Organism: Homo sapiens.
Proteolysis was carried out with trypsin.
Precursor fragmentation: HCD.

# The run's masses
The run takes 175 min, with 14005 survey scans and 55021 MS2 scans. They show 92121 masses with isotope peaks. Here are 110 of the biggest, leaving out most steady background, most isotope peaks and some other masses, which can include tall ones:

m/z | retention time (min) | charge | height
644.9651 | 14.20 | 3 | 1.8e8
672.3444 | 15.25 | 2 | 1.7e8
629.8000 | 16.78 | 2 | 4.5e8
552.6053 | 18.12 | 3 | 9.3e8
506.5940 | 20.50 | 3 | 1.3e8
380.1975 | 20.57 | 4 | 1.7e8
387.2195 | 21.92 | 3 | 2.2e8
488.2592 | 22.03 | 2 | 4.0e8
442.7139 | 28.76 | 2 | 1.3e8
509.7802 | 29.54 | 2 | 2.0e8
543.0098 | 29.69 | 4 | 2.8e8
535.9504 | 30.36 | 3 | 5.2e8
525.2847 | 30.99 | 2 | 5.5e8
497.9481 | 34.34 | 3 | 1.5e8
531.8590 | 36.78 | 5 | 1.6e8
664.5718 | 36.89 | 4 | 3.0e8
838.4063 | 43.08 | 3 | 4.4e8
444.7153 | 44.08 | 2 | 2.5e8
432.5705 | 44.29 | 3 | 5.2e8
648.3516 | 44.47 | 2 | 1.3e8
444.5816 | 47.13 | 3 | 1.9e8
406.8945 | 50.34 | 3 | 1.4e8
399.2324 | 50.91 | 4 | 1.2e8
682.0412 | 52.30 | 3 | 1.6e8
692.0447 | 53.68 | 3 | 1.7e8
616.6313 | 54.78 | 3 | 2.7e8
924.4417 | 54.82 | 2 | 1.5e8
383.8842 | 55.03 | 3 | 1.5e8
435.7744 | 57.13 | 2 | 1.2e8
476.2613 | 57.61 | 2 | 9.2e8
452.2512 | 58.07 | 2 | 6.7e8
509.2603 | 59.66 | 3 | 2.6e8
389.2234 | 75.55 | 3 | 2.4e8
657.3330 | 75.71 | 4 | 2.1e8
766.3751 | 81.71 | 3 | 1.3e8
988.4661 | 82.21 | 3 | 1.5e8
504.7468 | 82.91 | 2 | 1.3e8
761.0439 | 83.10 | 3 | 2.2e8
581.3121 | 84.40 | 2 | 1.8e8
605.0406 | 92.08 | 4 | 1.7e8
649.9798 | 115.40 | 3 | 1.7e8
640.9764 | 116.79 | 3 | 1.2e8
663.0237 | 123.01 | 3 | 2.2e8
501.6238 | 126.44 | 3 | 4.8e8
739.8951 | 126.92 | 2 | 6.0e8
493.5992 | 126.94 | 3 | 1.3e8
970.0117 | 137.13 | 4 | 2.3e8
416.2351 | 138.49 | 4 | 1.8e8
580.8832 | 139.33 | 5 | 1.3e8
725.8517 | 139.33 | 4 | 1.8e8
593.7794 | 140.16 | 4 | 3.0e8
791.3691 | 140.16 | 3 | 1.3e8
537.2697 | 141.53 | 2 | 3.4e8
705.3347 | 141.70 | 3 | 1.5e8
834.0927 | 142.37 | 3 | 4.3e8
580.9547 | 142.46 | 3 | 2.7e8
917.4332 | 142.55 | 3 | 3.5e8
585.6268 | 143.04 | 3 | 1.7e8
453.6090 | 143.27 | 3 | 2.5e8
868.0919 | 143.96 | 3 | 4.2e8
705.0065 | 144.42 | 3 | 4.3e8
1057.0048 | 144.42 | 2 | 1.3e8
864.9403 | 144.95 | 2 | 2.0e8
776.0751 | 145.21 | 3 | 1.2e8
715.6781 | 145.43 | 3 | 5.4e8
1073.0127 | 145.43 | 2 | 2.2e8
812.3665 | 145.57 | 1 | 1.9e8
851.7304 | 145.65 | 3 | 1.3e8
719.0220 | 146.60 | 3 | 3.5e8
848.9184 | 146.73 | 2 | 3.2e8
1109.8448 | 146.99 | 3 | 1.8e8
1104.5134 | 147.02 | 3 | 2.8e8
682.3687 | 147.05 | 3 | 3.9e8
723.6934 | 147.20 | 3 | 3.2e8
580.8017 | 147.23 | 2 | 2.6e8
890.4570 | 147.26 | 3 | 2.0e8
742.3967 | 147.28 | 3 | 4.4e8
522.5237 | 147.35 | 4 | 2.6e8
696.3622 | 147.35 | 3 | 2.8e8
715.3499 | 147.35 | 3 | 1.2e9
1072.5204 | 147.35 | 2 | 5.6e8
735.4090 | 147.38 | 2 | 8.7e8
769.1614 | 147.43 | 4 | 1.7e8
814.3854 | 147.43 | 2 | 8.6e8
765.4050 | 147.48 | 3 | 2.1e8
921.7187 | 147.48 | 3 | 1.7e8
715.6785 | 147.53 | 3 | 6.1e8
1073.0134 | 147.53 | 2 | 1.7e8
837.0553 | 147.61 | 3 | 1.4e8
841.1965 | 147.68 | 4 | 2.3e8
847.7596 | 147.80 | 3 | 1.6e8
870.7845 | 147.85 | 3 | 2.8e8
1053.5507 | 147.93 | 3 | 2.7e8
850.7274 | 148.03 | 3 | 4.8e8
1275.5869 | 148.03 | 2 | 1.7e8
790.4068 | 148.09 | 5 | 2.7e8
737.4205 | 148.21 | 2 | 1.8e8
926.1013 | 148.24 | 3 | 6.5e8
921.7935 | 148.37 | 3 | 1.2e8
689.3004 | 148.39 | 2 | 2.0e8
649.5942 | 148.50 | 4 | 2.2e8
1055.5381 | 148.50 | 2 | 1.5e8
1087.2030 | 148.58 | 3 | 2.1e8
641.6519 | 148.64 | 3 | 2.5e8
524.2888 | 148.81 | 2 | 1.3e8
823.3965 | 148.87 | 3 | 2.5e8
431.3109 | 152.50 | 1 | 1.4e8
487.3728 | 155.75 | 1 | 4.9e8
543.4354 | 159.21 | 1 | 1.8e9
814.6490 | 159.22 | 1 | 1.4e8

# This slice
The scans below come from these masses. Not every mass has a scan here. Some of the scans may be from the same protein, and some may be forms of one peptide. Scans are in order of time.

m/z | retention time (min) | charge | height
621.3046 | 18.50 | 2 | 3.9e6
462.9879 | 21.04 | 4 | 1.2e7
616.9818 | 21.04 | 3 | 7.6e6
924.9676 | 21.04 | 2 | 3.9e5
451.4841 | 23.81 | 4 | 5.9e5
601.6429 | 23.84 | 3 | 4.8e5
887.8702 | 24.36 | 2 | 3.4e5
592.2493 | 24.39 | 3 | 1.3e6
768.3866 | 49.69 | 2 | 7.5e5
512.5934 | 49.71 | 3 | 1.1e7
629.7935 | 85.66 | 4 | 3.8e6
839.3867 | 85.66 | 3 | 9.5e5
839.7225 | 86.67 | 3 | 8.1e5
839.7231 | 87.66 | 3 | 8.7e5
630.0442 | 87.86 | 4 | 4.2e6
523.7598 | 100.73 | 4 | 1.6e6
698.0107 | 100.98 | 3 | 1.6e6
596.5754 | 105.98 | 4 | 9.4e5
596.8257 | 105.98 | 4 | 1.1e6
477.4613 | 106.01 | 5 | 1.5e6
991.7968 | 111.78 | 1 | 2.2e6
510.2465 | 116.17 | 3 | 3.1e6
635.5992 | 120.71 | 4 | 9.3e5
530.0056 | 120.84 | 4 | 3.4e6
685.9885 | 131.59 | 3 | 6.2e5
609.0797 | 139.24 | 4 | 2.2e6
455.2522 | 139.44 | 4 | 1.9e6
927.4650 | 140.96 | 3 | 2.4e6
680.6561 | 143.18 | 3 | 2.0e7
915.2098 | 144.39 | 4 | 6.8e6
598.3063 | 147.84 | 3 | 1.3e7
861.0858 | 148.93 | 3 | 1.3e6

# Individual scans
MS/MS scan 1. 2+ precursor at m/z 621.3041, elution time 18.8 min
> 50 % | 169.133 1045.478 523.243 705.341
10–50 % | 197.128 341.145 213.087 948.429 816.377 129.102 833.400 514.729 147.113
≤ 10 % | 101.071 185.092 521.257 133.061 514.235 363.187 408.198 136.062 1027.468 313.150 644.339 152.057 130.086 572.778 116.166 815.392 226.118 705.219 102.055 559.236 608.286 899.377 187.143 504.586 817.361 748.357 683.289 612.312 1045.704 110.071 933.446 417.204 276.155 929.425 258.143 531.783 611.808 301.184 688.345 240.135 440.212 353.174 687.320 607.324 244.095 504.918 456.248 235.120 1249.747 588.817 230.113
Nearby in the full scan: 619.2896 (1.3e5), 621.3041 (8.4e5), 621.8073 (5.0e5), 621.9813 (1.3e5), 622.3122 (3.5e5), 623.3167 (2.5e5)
Best hit: PVPDQPSSASEK 99%
Fragment assignments:
101.07 → imm. Q
102.06 → imm. E
129.10 → y1-H2O
130.09 → y1-NH3
147.11 → y1
169.13 → a2
185.09 → int(PS)
197.13 → b2
213.09 → int(PD)
226.12 → int(QP)
244.10 → int(DQ)
258.14 → y2-H2O
276.16 → y2
313.15 → int(QPS)
341.15 → int(PDQ)
353.17 → y7 2+
363.19 → y3
408.20 → y8-H2O 2+
417.20 → y8 2+
440.21 → int(VPDQ)
514.24 → y10-H2O 2+
514.73 → y10-NH3 2+
521.26 → y5
523.24 → y10 2+
559.24 → int(PSSASE)
572.78 → y11 2+
608.29 → y6
705.34 → y7
815.39 → y8-H2O
816.38 → y8-NH3
833.40 → y8
948.43 → y9
1027.47 → y10-H2O
1045.48 → y10

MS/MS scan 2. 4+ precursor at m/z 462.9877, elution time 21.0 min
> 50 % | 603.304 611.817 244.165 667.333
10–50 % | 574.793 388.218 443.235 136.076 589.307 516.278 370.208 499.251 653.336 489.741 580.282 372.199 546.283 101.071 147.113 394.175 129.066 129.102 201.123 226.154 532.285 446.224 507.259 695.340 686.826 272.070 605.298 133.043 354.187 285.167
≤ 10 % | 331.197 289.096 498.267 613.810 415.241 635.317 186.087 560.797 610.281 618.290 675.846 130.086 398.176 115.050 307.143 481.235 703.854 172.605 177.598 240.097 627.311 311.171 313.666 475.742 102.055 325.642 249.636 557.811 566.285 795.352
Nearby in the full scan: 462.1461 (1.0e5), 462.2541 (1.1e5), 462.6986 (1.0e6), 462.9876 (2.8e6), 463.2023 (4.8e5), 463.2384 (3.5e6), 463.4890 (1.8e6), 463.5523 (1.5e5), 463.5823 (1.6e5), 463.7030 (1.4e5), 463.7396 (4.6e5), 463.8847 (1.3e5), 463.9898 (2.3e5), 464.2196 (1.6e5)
Best hit: RQSAYERSLGGQQGSPK 99%
Fragment assignments:
101.07 → imm. Q
102.06 → imm. E
115.05 → int(GG)
129.10 → y1-H2O
130.09 → y1-NH3
136.08 → imm. Y
147.11 → y1
177.60 → b3-H2O 2+
186.09 → int(GQ)
201.12 → int(SL)
226.15 → y2-H2O
244.17 → y2
249.64 → y5-H2O 2+
285.17 → b2
313.67 → y6-H2O 2+
331.20 → y3
354.19 → b3-H2O
370.21 → y4-H2O
372.20 → b3
388.22 → y4
415.24 → a4
443.24 → b4
446.22 → b7 2+
489.74 → b8 2+
498.27 → y5-H2O
499.25 → y5-NH3
516.28 → y5
546.28 → b9 2+
566.29 → b10-NH3 2+
574.79 → b10 2+
603.30 → b11 2+
613.81 → y12-NH3 2+
627.31 → y6-NH3
667.33 → b12 2+
695.34 → y13-NH3 2+
703.85 → y13 2+

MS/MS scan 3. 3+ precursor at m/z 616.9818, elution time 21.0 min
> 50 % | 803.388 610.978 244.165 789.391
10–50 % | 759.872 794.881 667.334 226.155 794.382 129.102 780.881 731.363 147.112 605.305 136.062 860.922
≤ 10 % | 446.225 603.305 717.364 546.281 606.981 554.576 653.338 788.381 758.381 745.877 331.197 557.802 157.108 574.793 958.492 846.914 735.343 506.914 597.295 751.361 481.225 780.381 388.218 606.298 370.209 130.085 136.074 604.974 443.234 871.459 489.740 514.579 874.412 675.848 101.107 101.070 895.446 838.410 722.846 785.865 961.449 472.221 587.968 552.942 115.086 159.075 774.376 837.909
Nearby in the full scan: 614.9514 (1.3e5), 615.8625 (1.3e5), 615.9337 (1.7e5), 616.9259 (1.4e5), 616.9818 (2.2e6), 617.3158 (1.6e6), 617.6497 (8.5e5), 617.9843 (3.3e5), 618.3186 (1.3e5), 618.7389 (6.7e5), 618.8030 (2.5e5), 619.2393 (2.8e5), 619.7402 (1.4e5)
Same neutral mass as scan 2, in a different charge state and at about the same time. Shared peaks include that scan's b9 2+, b10 2+, b11 2+, b12 2+, y1, y2, y3 and y4.
Best hit: RQSAYERSLGGQQGSPK 99%
Fragment assignments:
101.07 → imm. Q
101.11 → imm. K
129.10 → y1-H2O
130.09 → y1-NH3
136.07 → imm. Y
147.11 → y1
159.08 → int(SA)
226.16 → y2-H2O
244.17 → y2
331.20 → y3
370.21 → y4-H2O
388.22 → y4
443.23 → b4
446.23 → b7 2+
481.23 → b8-NH3 2+
489.74 → b8 2+
546.28 → b9 2+
557.80 → y11 2+
574.79 → b10 2+
603.31 → b11 2+
606.30 → b5
610.98 → precursor-H2O 3+
667.33 → b12 2+
722.85 → b13-NH3 2+
731.36 → b13 2+
735.34 → b6
751.36 → b14-NH3 2+
758.38 → y8
759.87 → b14 2+
774.38 → y15-NH3 2+
794.38 → b15-H2O 2+
794.88 → b15-NH3 2+
803.39 → b15 2+
837.91 → y16-H2O 2+
838.41 → y16-NH3 2+
846.91 → y16 2+
871.46 → y9
874.41 → b7-NH3
958.49 → y10
961.45 → b8-NH3

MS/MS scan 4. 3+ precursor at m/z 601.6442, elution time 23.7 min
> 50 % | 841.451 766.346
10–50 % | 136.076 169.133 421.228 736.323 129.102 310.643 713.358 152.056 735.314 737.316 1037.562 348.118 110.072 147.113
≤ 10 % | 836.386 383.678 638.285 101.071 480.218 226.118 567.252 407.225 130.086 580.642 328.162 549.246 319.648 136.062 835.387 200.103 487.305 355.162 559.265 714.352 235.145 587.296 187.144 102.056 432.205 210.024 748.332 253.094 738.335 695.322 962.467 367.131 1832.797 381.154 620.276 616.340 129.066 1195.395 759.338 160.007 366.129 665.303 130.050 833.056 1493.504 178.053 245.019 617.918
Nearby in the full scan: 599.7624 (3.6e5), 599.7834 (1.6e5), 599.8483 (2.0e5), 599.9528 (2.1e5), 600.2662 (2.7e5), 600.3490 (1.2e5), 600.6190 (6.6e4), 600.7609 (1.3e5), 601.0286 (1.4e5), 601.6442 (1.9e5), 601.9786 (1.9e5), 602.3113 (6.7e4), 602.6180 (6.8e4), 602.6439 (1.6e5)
Best hit: HN(deam)QVSAQPVPQEPSRK 98%
Fragment assignments:
101.07 → imm. Q
102.06 → imm. E
110.07 → imm. H
129.10 → y1-H2O
130.09 → y1-NH3
147.11 → y1
200.10 → int(AQ)
226.12 → int(QP)
235.15 → y4-H2O 2+
253.09 → b2
310.64 → b6-H2O 2+
319.65 → b6 2+
355.16 → int(PQE)
381.15 → b3
383.68 → b7 2+
421.23 → y7 2+
432.21 → b8 2+
480.22 → b4
487.31 → y4
549.25 → b5-H2O
567.25 → b5
616.34 → y5
620.28 → b6-H2O
638.29 → b6
748.33 → b7-H2O
766.35 → b7
841.45 → y7
962.47 → b9
1037.56 → y9

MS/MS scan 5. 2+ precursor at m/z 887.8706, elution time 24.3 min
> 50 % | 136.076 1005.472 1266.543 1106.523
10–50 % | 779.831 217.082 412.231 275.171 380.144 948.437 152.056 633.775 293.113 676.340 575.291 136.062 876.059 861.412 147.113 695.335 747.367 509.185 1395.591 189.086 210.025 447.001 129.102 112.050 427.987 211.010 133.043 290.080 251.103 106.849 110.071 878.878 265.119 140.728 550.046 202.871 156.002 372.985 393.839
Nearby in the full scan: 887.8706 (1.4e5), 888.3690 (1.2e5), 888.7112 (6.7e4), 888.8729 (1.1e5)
Best hit: TDYEC(cam)TGSNATYHGAK 99%
Fragment assignments:
110.07 → imm. H
129.10 → y1-H2O
133.04 → imm. C(cam)
136.08 → imm. Y
147.11 → y1
189.09 → a2
217.08 → b2
265.12 → int(TY)
275.17 → y3
290.08 → int(EC(cam))
293.11 → int(YE)
380.14 → b3
412.23 → y4
509.19 → b4
575.29 → y5
633.78 → y12 2+
676.34 → y6
747.37 → y7
779.83 → y14 2+
861.41 → y8
878.88 → precursor-H2O 2+
948.44 → y9
1005.47 → y10
1106.52 → y11
1266.54 → y12
1395.59 → y13

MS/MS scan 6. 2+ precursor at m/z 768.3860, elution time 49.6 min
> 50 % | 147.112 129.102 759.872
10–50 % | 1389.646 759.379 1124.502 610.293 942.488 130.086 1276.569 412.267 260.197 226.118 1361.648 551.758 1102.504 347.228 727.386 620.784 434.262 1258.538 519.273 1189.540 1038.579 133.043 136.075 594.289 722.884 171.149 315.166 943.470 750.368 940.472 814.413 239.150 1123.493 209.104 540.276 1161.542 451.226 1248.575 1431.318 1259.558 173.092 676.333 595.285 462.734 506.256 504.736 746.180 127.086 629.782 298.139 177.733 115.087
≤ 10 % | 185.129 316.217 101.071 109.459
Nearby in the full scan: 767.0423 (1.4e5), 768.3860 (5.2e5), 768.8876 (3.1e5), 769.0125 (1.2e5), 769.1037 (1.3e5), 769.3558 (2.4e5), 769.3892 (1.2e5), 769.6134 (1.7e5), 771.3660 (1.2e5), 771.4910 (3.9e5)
Best hit: GVVRPSMSQC(cam)SSLK 99%
Fragment assignments:
101.07 → imm. Q
129.10 → a2
130.09 → y1-NH3
133.04 → imm. C(cam)
147.11 → y1
260.20 → y2
347.23 → y3
412.27 → b4
434.26 → y4
462.73 → b9-H2O 2+
551.76 → b10 2+
594.29 → y5
595.29 → b11 2+
629.78 → b12-H2O 2+
727.39 → b7
759.38 → precursor-H2O 2+
759.87 → precursor-NH3 2+
814.41 → b8
942.49 → b9
1102.50 → b10
1124.50 → y10
1161.54 → a11
1189.54 → b11
1248.58 → a12
1259.56 → b12-NH3
1276.57 → b12
1361.65 → y12-H2O
1389.65 → b13

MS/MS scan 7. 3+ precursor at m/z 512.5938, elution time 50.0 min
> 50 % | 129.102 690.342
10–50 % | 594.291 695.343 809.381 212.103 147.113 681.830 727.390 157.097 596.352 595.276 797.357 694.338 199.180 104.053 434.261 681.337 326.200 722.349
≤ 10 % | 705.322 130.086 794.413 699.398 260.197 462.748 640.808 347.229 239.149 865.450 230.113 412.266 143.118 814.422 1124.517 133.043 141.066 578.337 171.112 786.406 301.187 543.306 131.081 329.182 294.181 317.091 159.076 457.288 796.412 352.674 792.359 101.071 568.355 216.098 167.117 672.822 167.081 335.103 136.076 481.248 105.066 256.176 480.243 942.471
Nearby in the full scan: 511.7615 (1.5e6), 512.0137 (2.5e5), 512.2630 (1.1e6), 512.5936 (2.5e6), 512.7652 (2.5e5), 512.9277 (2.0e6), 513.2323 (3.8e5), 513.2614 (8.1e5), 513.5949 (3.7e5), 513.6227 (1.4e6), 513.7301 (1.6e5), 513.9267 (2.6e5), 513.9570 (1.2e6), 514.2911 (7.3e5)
Same neutral mass as scan 6, in a different charge state and at about the same time. The peaks in common include that scan's b8, b11 2+, y1, y2, y3, y4, y5 and y10.
Best hit: GVVRPSMSQC(cam)SSLK 99%
Fragment assignments:
101.07 → imm. Q
104.05 → imm. M
129.10 → a2
130.09 → y1-NH3
133.04 → imm. C(cam)
147.11 → y1
157.10 → b2
216.10 → int(SQ)
256.18 → int(VR)
260.20 → y2
317.09 → int(C(cam)SS-H2O)
335.10 → int(C(cam)SS)
347.23 → y3
352.67 → y6-H2O 2+
412.27 → b4
434.26 → y4
568.36 → a6
578.34 → b6-H2O
594.29 → y5
595.28 → b11 2+
596.35 → b6
640.81 → y11 2+
681.34 → y12-H2O 2+
681.83 → y12-NH3 2+
690.34 → y12 2+
699.40 → a7
705.32 → y6-NH3
722.35 → y6
727.39 → b7
792.36 → y7-NH3
796.41 → b8-H2O
809.38 → y7
814.42 → b8
1124.52 → y10

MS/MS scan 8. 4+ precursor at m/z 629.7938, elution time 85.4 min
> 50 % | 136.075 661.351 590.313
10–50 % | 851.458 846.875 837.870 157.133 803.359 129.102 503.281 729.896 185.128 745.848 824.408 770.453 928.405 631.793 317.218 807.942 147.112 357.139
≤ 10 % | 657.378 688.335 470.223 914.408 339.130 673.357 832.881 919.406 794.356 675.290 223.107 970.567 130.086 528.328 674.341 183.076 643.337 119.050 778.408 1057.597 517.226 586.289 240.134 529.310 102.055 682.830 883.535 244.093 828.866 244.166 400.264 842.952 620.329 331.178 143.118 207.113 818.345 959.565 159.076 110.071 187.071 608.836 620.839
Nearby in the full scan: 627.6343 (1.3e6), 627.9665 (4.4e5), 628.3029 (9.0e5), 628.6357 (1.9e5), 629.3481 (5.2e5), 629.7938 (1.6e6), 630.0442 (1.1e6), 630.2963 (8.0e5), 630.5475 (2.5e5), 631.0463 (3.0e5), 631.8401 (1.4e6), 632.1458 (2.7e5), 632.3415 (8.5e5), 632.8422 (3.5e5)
Best hit: KESGN(deam)GTLSRAC(cam)LDDSYASGEGLK 95%
Fragment assignments:
102.06 → imm. E
129.10 → y1-H2O
130.09 → y1-NH3
136.08 → imm. Y
147.11 → y1
159.08 → int(GT)
187.07 → int(GE)
240.13 → b2-H2O
244.09 → int(GEG)
317.22 → y3
331.18 → y7 2+
503.28 → y5
517.23 → b5
590.31 → y6
631.79 → b12 2+
643.34 → y7-H2O
661.35 → y7
675.29 → b7
688.34 → b13 2+
745.85 → b14 2+
794.36 → b15-H2O 2+
803.36 → b15 2+
824.41 → y8
837.87 → b16-H2O 2+
846.88 → b16 2+
919.41 → b17-H2O 2+
928.41 → b17 2+

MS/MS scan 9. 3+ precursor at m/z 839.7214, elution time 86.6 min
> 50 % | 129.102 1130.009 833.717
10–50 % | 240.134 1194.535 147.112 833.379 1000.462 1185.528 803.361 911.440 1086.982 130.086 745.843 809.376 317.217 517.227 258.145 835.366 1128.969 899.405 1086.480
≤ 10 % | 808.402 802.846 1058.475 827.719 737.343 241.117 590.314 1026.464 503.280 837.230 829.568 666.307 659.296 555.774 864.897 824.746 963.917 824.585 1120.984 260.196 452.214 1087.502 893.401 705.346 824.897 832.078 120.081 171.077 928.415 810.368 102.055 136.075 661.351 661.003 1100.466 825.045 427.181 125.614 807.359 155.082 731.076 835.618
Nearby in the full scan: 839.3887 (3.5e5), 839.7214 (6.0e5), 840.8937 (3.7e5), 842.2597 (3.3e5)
Best hit: KESGN(deam)GTLSRAC(cam)LDDSYASGEGLK picked at isotope +1 90%
Fragment assignments:
102.06 → imm. E
129.10 → y1-H2O
130.09 → y1-NH3
136.08 → imm. Y
147.11 → y1
240.13 → b2-H2O
241.12 → b2-NH3
258.15 → b2
260.20 → y2
317.22 → y3
503.28 → y5
517.23 → b5
590.31 → y6
661.35 → y7
737.34 → b14-NH3 2+
745.84 → b14 2+
803.36 → b15 2+
833.38 → precursor-H2O 3+
833.72 → precursor-NH3 3+
864.90 → y16 2+
911.44 → y9
928.42 → b17 2+
963.92 → b18 2+
1000.46 → y19 2+
1026.46 → y10
1086.48 → y21 2+
1086.98 → y21 2+ isotope
1100.47 → b21 2+
1128.97 → b22 2+
1130.01 → y22 2+
1185.53 → b23 2+
1194.54 → y23 2+

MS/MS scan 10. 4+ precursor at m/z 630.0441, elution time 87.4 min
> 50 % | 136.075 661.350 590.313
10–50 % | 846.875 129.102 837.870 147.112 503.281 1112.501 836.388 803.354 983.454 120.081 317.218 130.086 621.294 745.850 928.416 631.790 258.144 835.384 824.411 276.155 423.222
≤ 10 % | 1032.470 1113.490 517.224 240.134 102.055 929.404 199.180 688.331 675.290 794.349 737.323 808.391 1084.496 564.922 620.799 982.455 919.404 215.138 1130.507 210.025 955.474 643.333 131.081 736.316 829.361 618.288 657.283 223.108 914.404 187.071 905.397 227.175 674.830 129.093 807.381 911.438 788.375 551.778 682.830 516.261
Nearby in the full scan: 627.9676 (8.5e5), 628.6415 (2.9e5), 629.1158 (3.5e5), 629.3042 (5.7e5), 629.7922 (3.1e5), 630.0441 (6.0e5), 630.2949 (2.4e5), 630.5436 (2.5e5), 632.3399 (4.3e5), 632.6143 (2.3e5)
Best hit: KESGN(deam)GTLSRAC(cam)LDDSYASGEGLK picked at isotope +1 90%
Fragment assignments:
102.06 → imm. E
129.10 → y1-H2O
130.09 → y1-NH3
136.08 → imm. Y
147.11 → y1
187.07 → int(GE)
215.14 → int(TL)
240.13 → b2-H2O
258.14 → b2
317.22 → y3
503.28 → y5
516.26 → b10 2+
517.22 → b5
551.78 → b11 2+
564.92 → b16 3+
590.31 → y6
631.79 → b12 2+
643.33 → y7-H2O
657.28 → b7-H2O
661.35 → y7
675.29 → b7
688.33 → b13 2+
737.32 → b14-NH3 2+
745.85 → b14 2+
788.38 → b8
794.35 → b15-H2O 2+
803.35 → b15 2+
807.38 → y8-NH3
808.39 → y8-NH3 isotope
824.41 → y8
837.87 → b16-H2O 2+
846.88 → b16 2+
911.44 → y9
919.40 → b17-H2O 2+
928.42 → b17 2+

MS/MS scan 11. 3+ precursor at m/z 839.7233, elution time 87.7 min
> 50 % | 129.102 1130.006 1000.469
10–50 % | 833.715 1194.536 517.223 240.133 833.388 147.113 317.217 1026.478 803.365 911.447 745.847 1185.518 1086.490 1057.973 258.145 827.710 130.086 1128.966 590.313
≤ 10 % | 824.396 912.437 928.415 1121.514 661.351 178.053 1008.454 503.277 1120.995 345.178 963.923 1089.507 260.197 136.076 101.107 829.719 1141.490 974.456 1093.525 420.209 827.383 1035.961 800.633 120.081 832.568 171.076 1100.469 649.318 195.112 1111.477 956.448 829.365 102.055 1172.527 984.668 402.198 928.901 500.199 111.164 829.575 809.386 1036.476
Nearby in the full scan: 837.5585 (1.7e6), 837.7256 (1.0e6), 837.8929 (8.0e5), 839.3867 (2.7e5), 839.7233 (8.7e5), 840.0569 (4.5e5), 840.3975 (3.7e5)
Best hit: KESGN(deam)GTLSRAC(cam)LDDSYASGEGLK picked at isotope +1 90%
Fragment assignments:
101.11 → a1
102.06 → imm. E
129.10 → y1-H2O
130.09 → y1-NH3
136.08 → imm. Y
147.11 → y1
240.13 → b2-H2O
258.15 → b2
260.20 → y2
317.22 → y3
345.18 → b3
402.20 → b4
500.20 → b5-NH3
503.28 → y5
517.22 → b5
590.31 → y6
661.35 → y7
745.85 → b14 2+
803.37 → b15 2+
833.39 → precursor-H2O 3+
833.72 → precursor-NH3 3+
911.45 → y9
912.44 → y17-H2O 2+
928.42 → b17 2+
963.92 → b18 2+
1000.47 → y19 2+
1008.45 → y10-H2O
1026.48 → y10
1035.96 → b20 2+
1057.97 → y20 2+
1086.49 → y21 2+
1100.47 → b21 2+
1121.00 → y22-H2O 2+
1121.51 → y22-NH3 2+
1128.97 → b22 2+
1130.01 → y22 2+
1141.49 → y11
1185.52 → b23 2+
1194.54 → y23 2+

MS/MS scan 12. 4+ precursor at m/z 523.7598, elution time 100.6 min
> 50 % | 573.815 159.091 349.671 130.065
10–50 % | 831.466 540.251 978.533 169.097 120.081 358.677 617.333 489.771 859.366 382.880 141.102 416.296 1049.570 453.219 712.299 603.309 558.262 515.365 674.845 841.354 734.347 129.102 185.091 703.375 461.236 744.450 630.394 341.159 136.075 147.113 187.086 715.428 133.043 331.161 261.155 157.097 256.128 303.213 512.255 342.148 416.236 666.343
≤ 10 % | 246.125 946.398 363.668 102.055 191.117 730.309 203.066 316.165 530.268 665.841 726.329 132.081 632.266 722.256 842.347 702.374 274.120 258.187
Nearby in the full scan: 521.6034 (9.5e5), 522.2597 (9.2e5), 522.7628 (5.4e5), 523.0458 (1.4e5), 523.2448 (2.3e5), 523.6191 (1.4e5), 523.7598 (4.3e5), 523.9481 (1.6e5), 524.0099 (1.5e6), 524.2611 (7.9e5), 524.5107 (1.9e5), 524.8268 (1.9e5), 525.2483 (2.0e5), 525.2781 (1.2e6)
Best hit: EARNSWDSPAFSNDVIRK 99%
Fragment assignments:
102.06 → a1
120.08 → imm. F
129.10 → y1-H2O
141.10 → int(PA-CO)
147.11 → y1
157.10 → int(SP-CO)
159.09 → imm. W
169.10 → int(PA)
185.09 → int(SP)
203.07 → int(DS)
246.13 → int(SW-CO)
256.13 → int(SPA)
258.19 → y4 2+
274.12 → int(SW)
303.21 → y2
316.17 → int(PAF)
363.67 → b6-H2O 2+
382.88 → y10 3+
416.24 → y7 2+
416.30 → y3
453.22 → b4-H2O
489.77 → y8 2+
512.26 → y13 3+
515.37 → y4
530.27 → a5
540.25 → b5-H2O
558.26 → b5
573.82 → y10 2+
617.33 → y11 2+
630.39 → y5
632.27 → int(PAFSND)
665.84 → y12-H2O 2+
666.34 → y12-H2O 2+ isotope
674.85 → y12 2+
726.33 → b6-H2O
831.47 → y7
841.35 → b7-H2O
842.35 → b7-NH3
859.37 → b7
946.40 → b8
978.53 → y8
1049.57 → y9

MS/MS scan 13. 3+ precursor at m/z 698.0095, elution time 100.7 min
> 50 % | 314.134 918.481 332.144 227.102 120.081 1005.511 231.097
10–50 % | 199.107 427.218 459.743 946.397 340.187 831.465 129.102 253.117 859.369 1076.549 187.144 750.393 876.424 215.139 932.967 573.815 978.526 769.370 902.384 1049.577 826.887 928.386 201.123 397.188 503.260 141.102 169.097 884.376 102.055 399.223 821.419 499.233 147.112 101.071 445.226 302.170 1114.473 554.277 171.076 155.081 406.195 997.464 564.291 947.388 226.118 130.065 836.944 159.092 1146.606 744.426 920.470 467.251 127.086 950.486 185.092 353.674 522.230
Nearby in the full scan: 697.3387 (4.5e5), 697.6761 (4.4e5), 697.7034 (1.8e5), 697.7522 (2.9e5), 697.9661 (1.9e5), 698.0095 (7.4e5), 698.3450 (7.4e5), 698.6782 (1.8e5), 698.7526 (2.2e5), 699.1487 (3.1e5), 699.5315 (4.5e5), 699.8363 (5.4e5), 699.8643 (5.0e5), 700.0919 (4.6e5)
Same neutral mass as scan 12, at another charge and at about the same time. Shared peaks include scan 12's b7, b8, y1, y7, y8, y9 and y10 2+.
Best hit: EARNSWDSPAFSNDVIRK 90%
Fragment assignments:
102.06 → a1
120.08 → imm. F
129.10 → y1-H2O
147.11 → y1
159.09 → imm. W
522.23 → b9 2+
573.82 → y10 2+
744.43 → y6
831.47 → y7
859.37 → b7
928.39 → b8-H2O
946.40 → b8
978.53 → y8
1049.58 → y9
1114.47 → b10
1146.61 → y10
Likely also present: PEIVDTC(cam)SLASPASVC(cam)RTK, 3+, precursor 697.68. Ions: b2 227.10, b3 340.19, b5 554.28, y4 564.29, y6 750.39, b8 902.38, y8 918.48, y9 1005.51, y10 1076.55

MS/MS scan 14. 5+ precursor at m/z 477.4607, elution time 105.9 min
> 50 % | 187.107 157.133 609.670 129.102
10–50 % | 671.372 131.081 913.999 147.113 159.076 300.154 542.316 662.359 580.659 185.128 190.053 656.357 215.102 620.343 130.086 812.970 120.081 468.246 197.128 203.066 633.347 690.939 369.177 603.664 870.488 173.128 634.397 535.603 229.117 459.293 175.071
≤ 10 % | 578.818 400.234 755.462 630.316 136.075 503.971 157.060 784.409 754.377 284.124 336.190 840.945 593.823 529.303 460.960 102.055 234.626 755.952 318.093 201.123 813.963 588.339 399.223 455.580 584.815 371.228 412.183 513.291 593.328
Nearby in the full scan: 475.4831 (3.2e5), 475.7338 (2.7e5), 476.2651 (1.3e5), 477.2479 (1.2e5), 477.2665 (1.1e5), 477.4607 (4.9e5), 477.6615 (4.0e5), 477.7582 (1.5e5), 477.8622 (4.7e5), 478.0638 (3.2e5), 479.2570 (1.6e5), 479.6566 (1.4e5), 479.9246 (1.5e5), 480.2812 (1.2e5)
Best hit: ALDVSASDDEIARLKKPDQAIK 99%
Fragment assignments:
102.06 → imm. E
129.10 → y1-H2O
130.09 → y1-NH3
131.08 → int(SA-CO)
147.11 → y1
157.13 → a2
159.08 → int(SA)
175.07 → int(SD-CO)
185.13 → b2
187.11 → int(VS)
201.12 → int(LD-CO)
203.07 → int(SD)
215.10 → int(DV)
229.12 → int(LD)
300.15 → b3
318.09 → int(SDD)
336.19 → y6 2+
371.23 → a4
399.22 → b4
400.23 → y7 2+
412.18 → int(PDQA)
459.29 → y4
460.96 → y12 3+
468.25 → b5-H2O
503.97 → y13 3+
542.32 → y14 3+
580.66 → y15 3+
609.67 → y16 3+
633.35 → y17 3+
634.40 → y11 2+
662.36 → y18 3+
671.37 → y6
690.94 → y12 2+
755.46 → y13 2+
784.41 → b15-NH3 2+
812.97 → y14 2+
870.49 → y15 2+
914.00 → y16 2+

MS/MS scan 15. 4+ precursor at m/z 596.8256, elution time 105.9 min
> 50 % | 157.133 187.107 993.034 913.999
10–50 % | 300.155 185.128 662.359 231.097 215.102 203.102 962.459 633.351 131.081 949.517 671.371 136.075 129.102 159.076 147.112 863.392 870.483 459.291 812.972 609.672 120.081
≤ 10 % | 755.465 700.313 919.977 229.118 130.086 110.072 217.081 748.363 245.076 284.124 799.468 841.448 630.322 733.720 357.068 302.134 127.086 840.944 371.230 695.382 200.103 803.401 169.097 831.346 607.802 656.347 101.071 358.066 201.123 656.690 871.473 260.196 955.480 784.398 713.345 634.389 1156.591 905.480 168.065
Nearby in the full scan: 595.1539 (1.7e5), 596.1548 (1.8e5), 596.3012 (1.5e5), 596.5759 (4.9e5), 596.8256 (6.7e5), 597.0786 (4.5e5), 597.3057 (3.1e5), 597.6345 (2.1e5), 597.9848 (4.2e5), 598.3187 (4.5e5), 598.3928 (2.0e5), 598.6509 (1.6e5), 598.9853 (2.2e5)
Best hit: ALDVSASDDEIARLKKPDQAIK picked at isotope +1 99%
Fragment assignments:
101.07 → imm. Q
129.10 → y1-H2O
130.09 → y1-NH3
131.08 → int(SA-CO)
147.11 → y1
157.13 → a2
159.08 → int(SA)
169.10 → int(VS-H2O)
185.13 → b2
187.11 → int(VS)
200.10 → int(QA)
201.12 → int(LD-CO)
215.10 → int(DV)
217.08 → int(DE-CO)
229.12 → int(LD)
245.08 → int(DE)
260.20 → y2
284.12 → int(DVS-H2O)
300.16 → b3
302.13 → int(DVS)
459.29 → y4
609.67 → y16 3+
633.35 → y17 3+
634.39 → y11 2+
662.36 → y18 3+
671.37 → y6
695.38 → y19 3+
733.72 → y20 3+
755.47 → y13 2+
784.40 → b15-NH3 2+
799.47 → y7
812.97 → y14 2+
870.48 → y15 2+
905.48 → b17 2+
914.00 → y16 2+
949.52 → y17 2+
993.03 → y18 2+

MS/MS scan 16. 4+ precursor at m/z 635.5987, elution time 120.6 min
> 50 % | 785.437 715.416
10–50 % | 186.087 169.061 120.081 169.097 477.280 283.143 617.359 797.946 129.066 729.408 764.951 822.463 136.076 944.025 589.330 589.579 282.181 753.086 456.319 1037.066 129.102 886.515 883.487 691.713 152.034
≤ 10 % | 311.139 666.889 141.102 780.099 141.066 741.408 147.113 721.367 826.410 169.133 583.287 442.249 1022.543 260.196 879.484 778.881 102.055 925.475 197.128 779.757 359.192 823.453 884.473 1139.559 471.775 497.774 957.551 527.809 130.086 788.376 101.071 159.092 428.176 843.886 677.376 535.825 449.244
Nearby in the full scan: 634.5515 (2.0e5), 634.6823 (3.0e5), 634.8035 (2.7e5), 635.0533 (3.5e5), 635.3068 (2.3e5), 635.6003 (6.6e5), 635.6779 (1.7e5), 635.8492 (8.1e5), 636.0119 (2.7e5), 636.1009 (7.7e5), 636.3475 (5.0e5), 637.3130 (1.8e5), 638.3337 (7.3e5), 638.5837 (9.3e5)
Best hit: GQPALWDKDVPVYKPRTLATQR 99%
Fragment assignments:
101.07 → imm. Q
136.08 → imm. Y
141.10 → int(PA-CO)
159.09 → imm. W
169.06 → b2-NH3
169.10 → int(PA)
169.13 → int(VP-CO)
186.09 → b2
197.13 → int(VP)
282.18 → int(PAL)
283.14 → b3
471.78 → y8 2+
477.28 → y12 3+
535.83 → y9 2+
583.29 → int(PALWD)
589.33 → y20 4+
589.58 → y20 4+ isotope
617.36 → y10 2+
666.89 → y11 2+
691.71 → y17 3+
715.42 → y12 2+
729.41 → y18 3+
753.09 → y19 3+
764.95 → y13 2+
785.44 → y20 3+
822.46 → y14 2+
886.52 → y15 2+
944.03 → y16 2+
1037.07 → y17 2+

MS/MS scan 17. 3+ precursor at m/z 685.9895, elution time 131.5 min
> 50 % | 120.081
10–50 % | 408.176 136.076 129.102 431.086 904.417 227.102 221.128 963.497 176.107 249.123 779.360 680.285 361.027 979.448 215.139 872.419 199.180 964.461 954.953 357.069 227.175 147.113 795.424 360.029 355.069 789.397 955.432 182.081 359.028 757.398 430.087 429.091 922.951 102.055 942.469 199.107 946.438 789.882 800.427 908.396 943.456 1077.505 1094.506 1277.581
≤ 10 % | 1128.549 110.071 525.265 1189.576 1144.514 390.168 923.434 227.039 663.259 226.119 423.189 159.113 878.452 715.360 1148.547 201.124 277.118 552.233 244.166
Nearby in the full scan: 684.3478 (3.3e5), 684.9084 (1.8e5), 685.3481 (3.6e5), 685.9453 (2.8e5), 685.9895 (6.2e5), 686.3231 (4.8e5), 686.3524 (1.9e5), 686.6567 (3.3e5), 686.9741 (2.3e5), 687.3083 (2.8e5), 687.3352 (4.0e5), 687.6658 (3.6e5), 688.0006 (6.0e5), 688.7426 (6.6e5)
Best hit: FTDDLRESIAEVQEM(ox)EK 99%
Fragment assignments:
102.06 → imm. E
120.08 → imm. F
129.10 → y1-H2O
147.11 → y1
221.13 → a2
249.12 → b2
423.19 → y3
552.23 → y4
663.26 → y5-NH3
680.29 → y5
715.36 → y6-CH4SO
757.40 → y13-CH4SO 2+
779.36 → y6
789.40 → y13 2+
872.42 → y15-CH4SO 2+
904.42 → y15 2+
908.40 → y7
922.95 → y16-CH4SO 2+
946.44 → b8-H2O
954.95 → y16 2+
955.43 → b16 2+
979.45 → y8
1077.51 → b9
1148.55 → b10
1277.58 → b11

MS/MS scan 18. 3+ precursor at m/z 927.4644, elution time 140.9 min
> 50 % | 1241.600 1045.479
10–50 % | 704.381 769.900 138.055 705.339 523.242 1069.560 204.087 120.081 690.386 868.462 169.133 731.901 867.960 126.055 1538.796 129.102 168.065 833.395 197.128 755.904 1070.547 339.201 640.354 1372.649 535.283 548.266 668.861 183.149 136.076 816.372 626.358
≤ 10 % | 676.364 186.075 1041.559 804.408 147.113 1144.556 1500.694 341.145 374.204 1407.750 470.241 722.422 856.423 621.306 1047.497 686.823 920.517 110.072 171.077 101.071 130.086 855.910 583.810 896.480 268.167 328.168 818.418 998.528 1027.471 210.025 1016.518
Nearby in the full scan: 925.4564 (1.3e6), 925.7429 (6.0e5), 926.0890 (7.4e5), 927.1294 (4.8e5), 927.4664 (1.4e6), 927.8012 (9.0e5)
Best hit: no reliable match

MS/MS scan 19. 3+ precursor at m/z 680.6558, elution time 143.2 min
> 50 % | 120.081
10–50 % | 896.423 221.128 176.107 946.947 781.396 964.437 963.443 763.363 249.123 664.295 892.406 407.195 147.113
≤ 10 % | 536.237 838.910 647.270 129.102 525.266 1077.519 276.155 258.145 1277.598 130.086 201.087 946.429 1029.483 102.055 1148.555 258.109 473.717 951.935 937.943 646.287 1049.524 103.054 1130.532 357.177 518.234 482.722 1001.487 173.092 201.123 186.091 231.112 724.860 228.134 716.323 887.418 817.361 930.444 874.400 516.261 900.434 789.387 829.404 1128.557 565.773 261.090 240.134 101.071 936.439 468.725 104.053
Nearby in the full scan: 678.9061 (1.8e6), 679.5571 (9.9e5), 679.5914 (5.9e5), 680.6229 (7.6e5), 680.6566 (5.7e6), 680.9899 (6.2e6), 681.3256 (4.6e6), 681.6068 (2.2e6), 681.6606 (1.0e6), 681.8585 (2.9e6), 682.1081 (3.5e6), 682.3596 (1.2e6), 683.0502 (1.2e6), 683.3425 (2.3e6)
Relative to scan 17, the neutral mass is about 16.00 Da lighter. Recurring here: that scan's b2, b9, b10, b11 and y1. Shifted by that mass: scan 17's y3 to 407.20, y4 to 536.24, y5 to 664.30, y6 to 763.36, y7 to 892.41.
Best hit: FTDDLRESIAEVQEMEK 99%
Fragment assignments:
101.07 → imm. Q
102.06 → imm. E
104.05 → imm. M
120.08 → imm. F
129.10 → y1-H2O
130.09 → y1-NH3
147.11 → y1
173.09 → int(AE-CO)
201.09 → int(AE)
201.12 → int(SI)
221.13 → a2
228.13 → int(VQ)
231.11 → b2-H2O
249.12 → b2
258.11 → int(QE)
258.15 → y2-H2O
261.09 → int(EM)
276.16 → y2
357.18 → int(EVQ)
407.20 → y3
473.72 → b8-H2O 2+
482.72 → b8 2+
536.24 → y4
565.77 → b10-H2O 2+
646.29 → y5-H2O
647.27 → y5-NH3
664.30 → y5
724.86 → y12 2+
763.36 → y6
781.40 → y13 2+
838.91 → y14 2+
874.40 → y7-H2O
887.42 → y15-H2O 2+
892.41 → y7
896.42 → y15 2+
936.44 → a8
937.94 → y16-H2O 2+
946.43 → b8-H2O
946.95 → y16 2+
963.44 → y8
964.44 → b8
1049.52 → a9
1077.52 → b9
1148.56 → b10
1277.60 → b11

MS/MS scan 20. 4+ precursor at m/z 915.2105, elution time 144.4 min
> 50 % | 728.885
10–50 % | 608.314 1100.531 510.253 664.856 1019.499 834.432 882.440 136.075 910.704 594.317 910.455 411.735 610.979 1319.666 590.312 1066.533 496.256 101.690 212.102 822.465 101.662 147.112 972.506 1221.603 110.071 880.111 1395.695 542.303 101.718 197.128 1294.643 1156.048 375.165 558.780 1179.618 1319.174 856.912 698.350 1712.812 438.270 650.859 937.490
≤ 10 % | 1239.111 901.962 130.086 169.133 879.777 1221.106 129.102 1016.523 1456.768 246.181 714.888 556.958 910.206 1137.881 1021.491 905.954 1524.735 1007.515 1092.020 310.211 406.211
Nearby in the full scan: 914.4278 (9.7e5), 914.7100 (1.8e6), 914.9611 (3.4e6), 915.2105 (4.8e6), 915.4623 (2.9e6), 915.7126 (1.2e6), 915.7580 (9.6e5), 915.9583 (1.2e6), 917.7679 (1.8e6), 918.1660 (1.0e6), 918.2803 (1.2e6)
Best hit: LRSANPQDHPVIQPNYLSTETDIEDFRLC(cam)VK picked at isotope +2 99%
Fragment assignments:
110.07 → imm. H
129.10 → y1-H2O
130.09 → y1-NH3
136.08 → imm. Y
147.11 → y1
169.13 → int(PV-CO)
197.13 → int(PV)
212.10 → int(NP)
246.18 → y2
310.21 → int(PVI)
375.17 → int(PNY)
406.21 → y3
411.74 → y6 2+
438.27 → int(PVIQ)
510.25 → b9 2+
542.30 → b5
558.78 → b10 2+
590.31 → y9 2+
608.31 → b11 2+
610.98 → b16 3+
664.86 → b12 2+
698.35 → y11 2+
728.89 → b13 2+
822.47 → y6
834.43 → b15 2+
856.91 → y14 2+
879.78 → y22 3+
880.11 → y22 3+ isotope
882.44 → b8
910.21 → precursor-H2O 4+
910.46 → precursor-NH3 4+
910.70 → precursor-NH3 4+ isotope
937.49 → y7
972.51 → b17 2+
1007.52 → b18-NH3 2+
1019.50 → b9
1066.53 → y8
1092.02 → y18-NH3 2+
1100.53 → y18 2+
1156.05 → y19-NH3 2+
1179.62 → y9
1221.11 → y20 2+
1221.60 → y20 2+ isotope
1239.11 → b22 2+
1294.64 → y10
1319.17 → y22 2+
1319.67 → y22 2+ isotope
1395.70 → y11
1456.77 → b13
1524.74 → y12
1712.81 → y14

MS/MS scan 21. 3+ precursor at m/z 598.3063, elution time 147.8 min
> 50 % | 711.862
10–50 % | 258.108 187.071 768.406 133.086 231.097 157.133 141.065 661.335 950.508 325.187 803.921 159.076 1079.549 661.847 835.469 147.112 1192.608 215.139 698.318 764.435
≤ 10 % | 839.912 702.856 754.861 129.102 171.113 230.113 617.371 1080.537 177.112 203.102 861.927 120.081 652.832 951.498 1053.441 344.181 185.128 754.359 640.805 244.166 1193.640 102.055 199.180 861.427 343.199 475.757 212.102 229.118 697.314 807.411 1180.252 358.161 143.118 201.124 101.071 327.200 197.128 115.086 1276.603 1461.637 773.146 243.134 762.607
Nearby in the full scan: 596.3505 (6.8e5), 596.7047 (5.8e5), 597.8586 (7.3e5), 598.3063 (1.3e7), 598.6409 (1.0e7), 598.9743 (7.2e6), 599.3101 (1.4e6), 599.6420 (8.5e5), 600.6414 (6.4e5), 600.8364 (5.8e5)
Best hit: ADAITELEDAFSRQVK 99%
Fragment assignments:
101.07 → imm. Q
102.06 → imm. E
120.08 → imm. F
129.10 → y1-H2O
147.11 → y1
157.13 → int(AI-CO)
159.08 → a2
185.13 → int(AI)
187.07 → b2
197.13 → int(IT-H2O)
203.10 → int(TE-CO)
215.14 → int(IT)
230.11 → a3
231.10 → int(TE)
243.13 → int(EL)
258.11 → b3
344.18 → int(ITE)
358.16 → int(LED)
475.76 → y8 2+
617.37 → y5
652.83 → y11-NH3 2+
661.34 → y11 2+
702.86 → y12-H2O 2+
711.86 → y12 2+
764.44 → y6
768.41 → y13 2+
803.92 → y14 2+
835.47 → y7
861.43 → y15 2+
861.93 → y15 2+ isotope
950.51 → y8
1079.55 → y9

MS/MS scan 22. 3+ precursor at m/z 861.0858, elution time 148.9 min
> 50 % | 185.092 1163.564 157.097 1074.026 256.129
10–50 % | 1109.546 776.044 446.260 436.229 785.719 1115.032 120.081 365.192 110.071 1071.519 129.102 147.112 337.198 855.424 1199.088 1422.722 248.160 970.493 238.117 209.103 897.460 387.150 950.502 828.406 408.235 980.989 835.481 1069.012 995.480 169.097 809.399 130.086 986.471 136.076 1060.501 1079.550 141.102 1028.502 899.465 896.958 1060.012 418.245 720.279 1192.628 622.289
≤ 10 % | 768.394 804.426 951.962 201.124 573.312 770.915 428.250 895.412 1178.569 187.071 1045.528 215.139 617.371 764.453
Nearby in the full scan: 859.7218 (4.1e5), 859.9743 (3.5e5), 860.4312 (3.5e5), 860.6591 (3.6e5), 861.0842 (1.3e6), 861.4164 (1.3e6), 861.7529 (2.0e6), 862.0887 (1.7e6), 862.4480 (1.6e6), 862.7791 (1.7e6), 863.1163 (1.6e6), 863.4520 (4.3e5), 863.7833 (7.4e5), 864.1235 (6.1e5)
Against scan 21, this peptide measures about 788.34 Da heavier. The peaks in common include that scan's y1, y5, y6, y7, y8, y9 and y13 2+.
Best hit: SPAPSSDFADAITELEDAFSRQVK 99%
Fragment assignments:
120.08 → imm. F
129.10 → y1-H2O
130.09 → y1-NH3
141.10 → int(PA-CO)
147.11 → y1
157.10 → a2
169.10 → int(PA)
185.09 → b2
187.07 → int(AD)
215.14 → int(IT)
238.12 → b3-H2O
256.13 → b3
387.15 → int(PSSD)
418.25 → y7 2+
617.37 → y5
764.45 → y6
768.39 → y13 2+
776.04 → y21 3+
835.48 → y7
896.96 → y16 2+
897.46 → y16 2+ isotope
950.50 → y8
970.49 → y17 2+
1071.52 → y19 2+
1079.55 → y9
1115.03 → y20 2+
1163.56 → y21 2+
1192.63 → y10
1199.09 → y22 2+
1422.72 → y12

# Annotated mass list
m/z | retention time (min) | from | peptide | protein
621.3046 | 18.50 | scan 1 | PVPDQPSSASEK | CTNND2
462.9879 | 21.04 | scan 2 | RQSAYERSLGGQQGSPK | IQSEC1
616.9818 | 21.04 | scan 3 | RQSAYERSLGGQQGSPK | IQSEC1
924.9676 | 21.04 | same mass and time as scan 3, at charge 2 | RQSAYERSLGGQQGSPK | IQSEC1
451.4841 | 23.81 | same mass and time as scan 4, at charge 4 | HN(deam)QVSAQPVPQEPSRK | CTNND2
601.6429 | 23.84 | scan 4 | HN(deam)QVSAQPVPQEPSRK | CTNND2
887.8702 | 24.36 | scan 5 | TDYEC(cam)TGSNATYHGAK | CTNND2
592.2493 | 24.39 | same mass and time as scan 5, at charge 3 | TDYEC(cam)TGSNATYHGAK | CTNND2
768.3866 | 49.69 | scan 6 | GVVRPSMSQC(cam)SSLK | IQSEC1
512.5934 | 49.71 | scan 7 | GVVRPSMSQC(cam)SSLK | IQSEC1
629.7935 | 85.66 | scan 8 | KESGN(deam)GTLSRAC(cam)LDDSYASGEGLK | IQSEC1
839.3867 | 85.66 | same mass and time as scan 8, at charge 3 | KESGN(deam)GTLSRAC(cam)LDDSYASGEGLK | IQSEC1
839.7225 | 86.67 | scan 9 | KESGN(deam)GTLSRAC(cam)LDDSYASGEGLK picked at isotope +1 | IQSEC1
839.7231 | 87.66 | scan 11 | KESGN(deam)GTLSRAC(cam)LDDSYASGEGLK picked at isotope +1 | IQSEC1
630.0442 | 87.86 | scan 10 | KESGN(deam)GTLSRAC(cam)LDDSYASGEGLK picked at isotope +1 | IQSEC1
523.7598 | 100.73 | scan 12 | EARNSWDSPAFSNDVIRK | IQSEC1
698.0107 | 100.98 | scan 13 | EARNSWDSPAFSNDVIRK | IQSEC1
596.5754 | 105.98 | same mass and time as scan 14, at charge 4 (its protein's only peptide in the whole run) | ALDVSASDDEIARLKKPDQAIK | APEH (rests on one peptide)
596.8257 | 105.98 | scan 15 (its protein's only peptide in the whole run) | ALDVSASDDEIARLKKPDQAIK picked at isotope +1 | APEH (rests on one peptide)
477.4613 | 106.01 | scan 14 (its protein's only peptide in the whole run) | ALDVSASDDEIARLKKPDQAIK | APEH (rests on one peptide)
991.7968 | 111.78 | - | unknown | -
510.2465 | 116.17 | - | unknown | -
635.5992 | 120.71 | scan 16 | GQPALWDKDVPVYKPRTLATQR | CHDH
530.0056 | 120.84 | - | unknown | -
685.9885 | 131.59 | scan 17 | FTDDLRESIAEVQEM(ox)EK | IQSEC1
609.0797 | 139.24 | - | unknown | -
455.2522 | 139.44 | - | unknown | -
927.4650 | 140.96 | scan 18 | unknown | -
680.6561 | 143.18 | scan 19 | FTDDLRESIAEVQEMEK | IQSEC1
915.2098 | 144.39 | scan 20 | LRSANPQDHPVIQPNYLSTETDIEDFRLC(cam)VK picked at isotope +2 | CHDH
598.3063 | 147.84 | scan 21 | ADAITELEDAFSRQVK | IQSEC1
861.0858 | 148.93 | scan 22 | SPAPSSDFADAITELEDAFSRQVK | IQSEC1

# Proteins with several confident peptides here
- Scans 1, 4 and 5: 3 peptides of Catenin delta-2 (CTNND2, Q9UQB3). These scans cover residues 16-27, 1088-1103 and 1137-1152 of its 1225 residues.
- Scans 2, 3, 6, 7, 8, 9, 10, 11, 12, 13, 17, 19, 21 and 22: 7 peptides of IQ motif and SEC7 domain-containing protein 1 (IQSEC1, Q6DN90). These scans cover residues 225-248, 403-419, 508-525, 853-869 and 881-918 of its 963 residues.
- Scans 16 and 20: 2 peptides of Choline dehydrogenase, mitochondrial (CHDH, Q8NE62). These scans cover residues 437-467 and 573-594 of its 594 residues.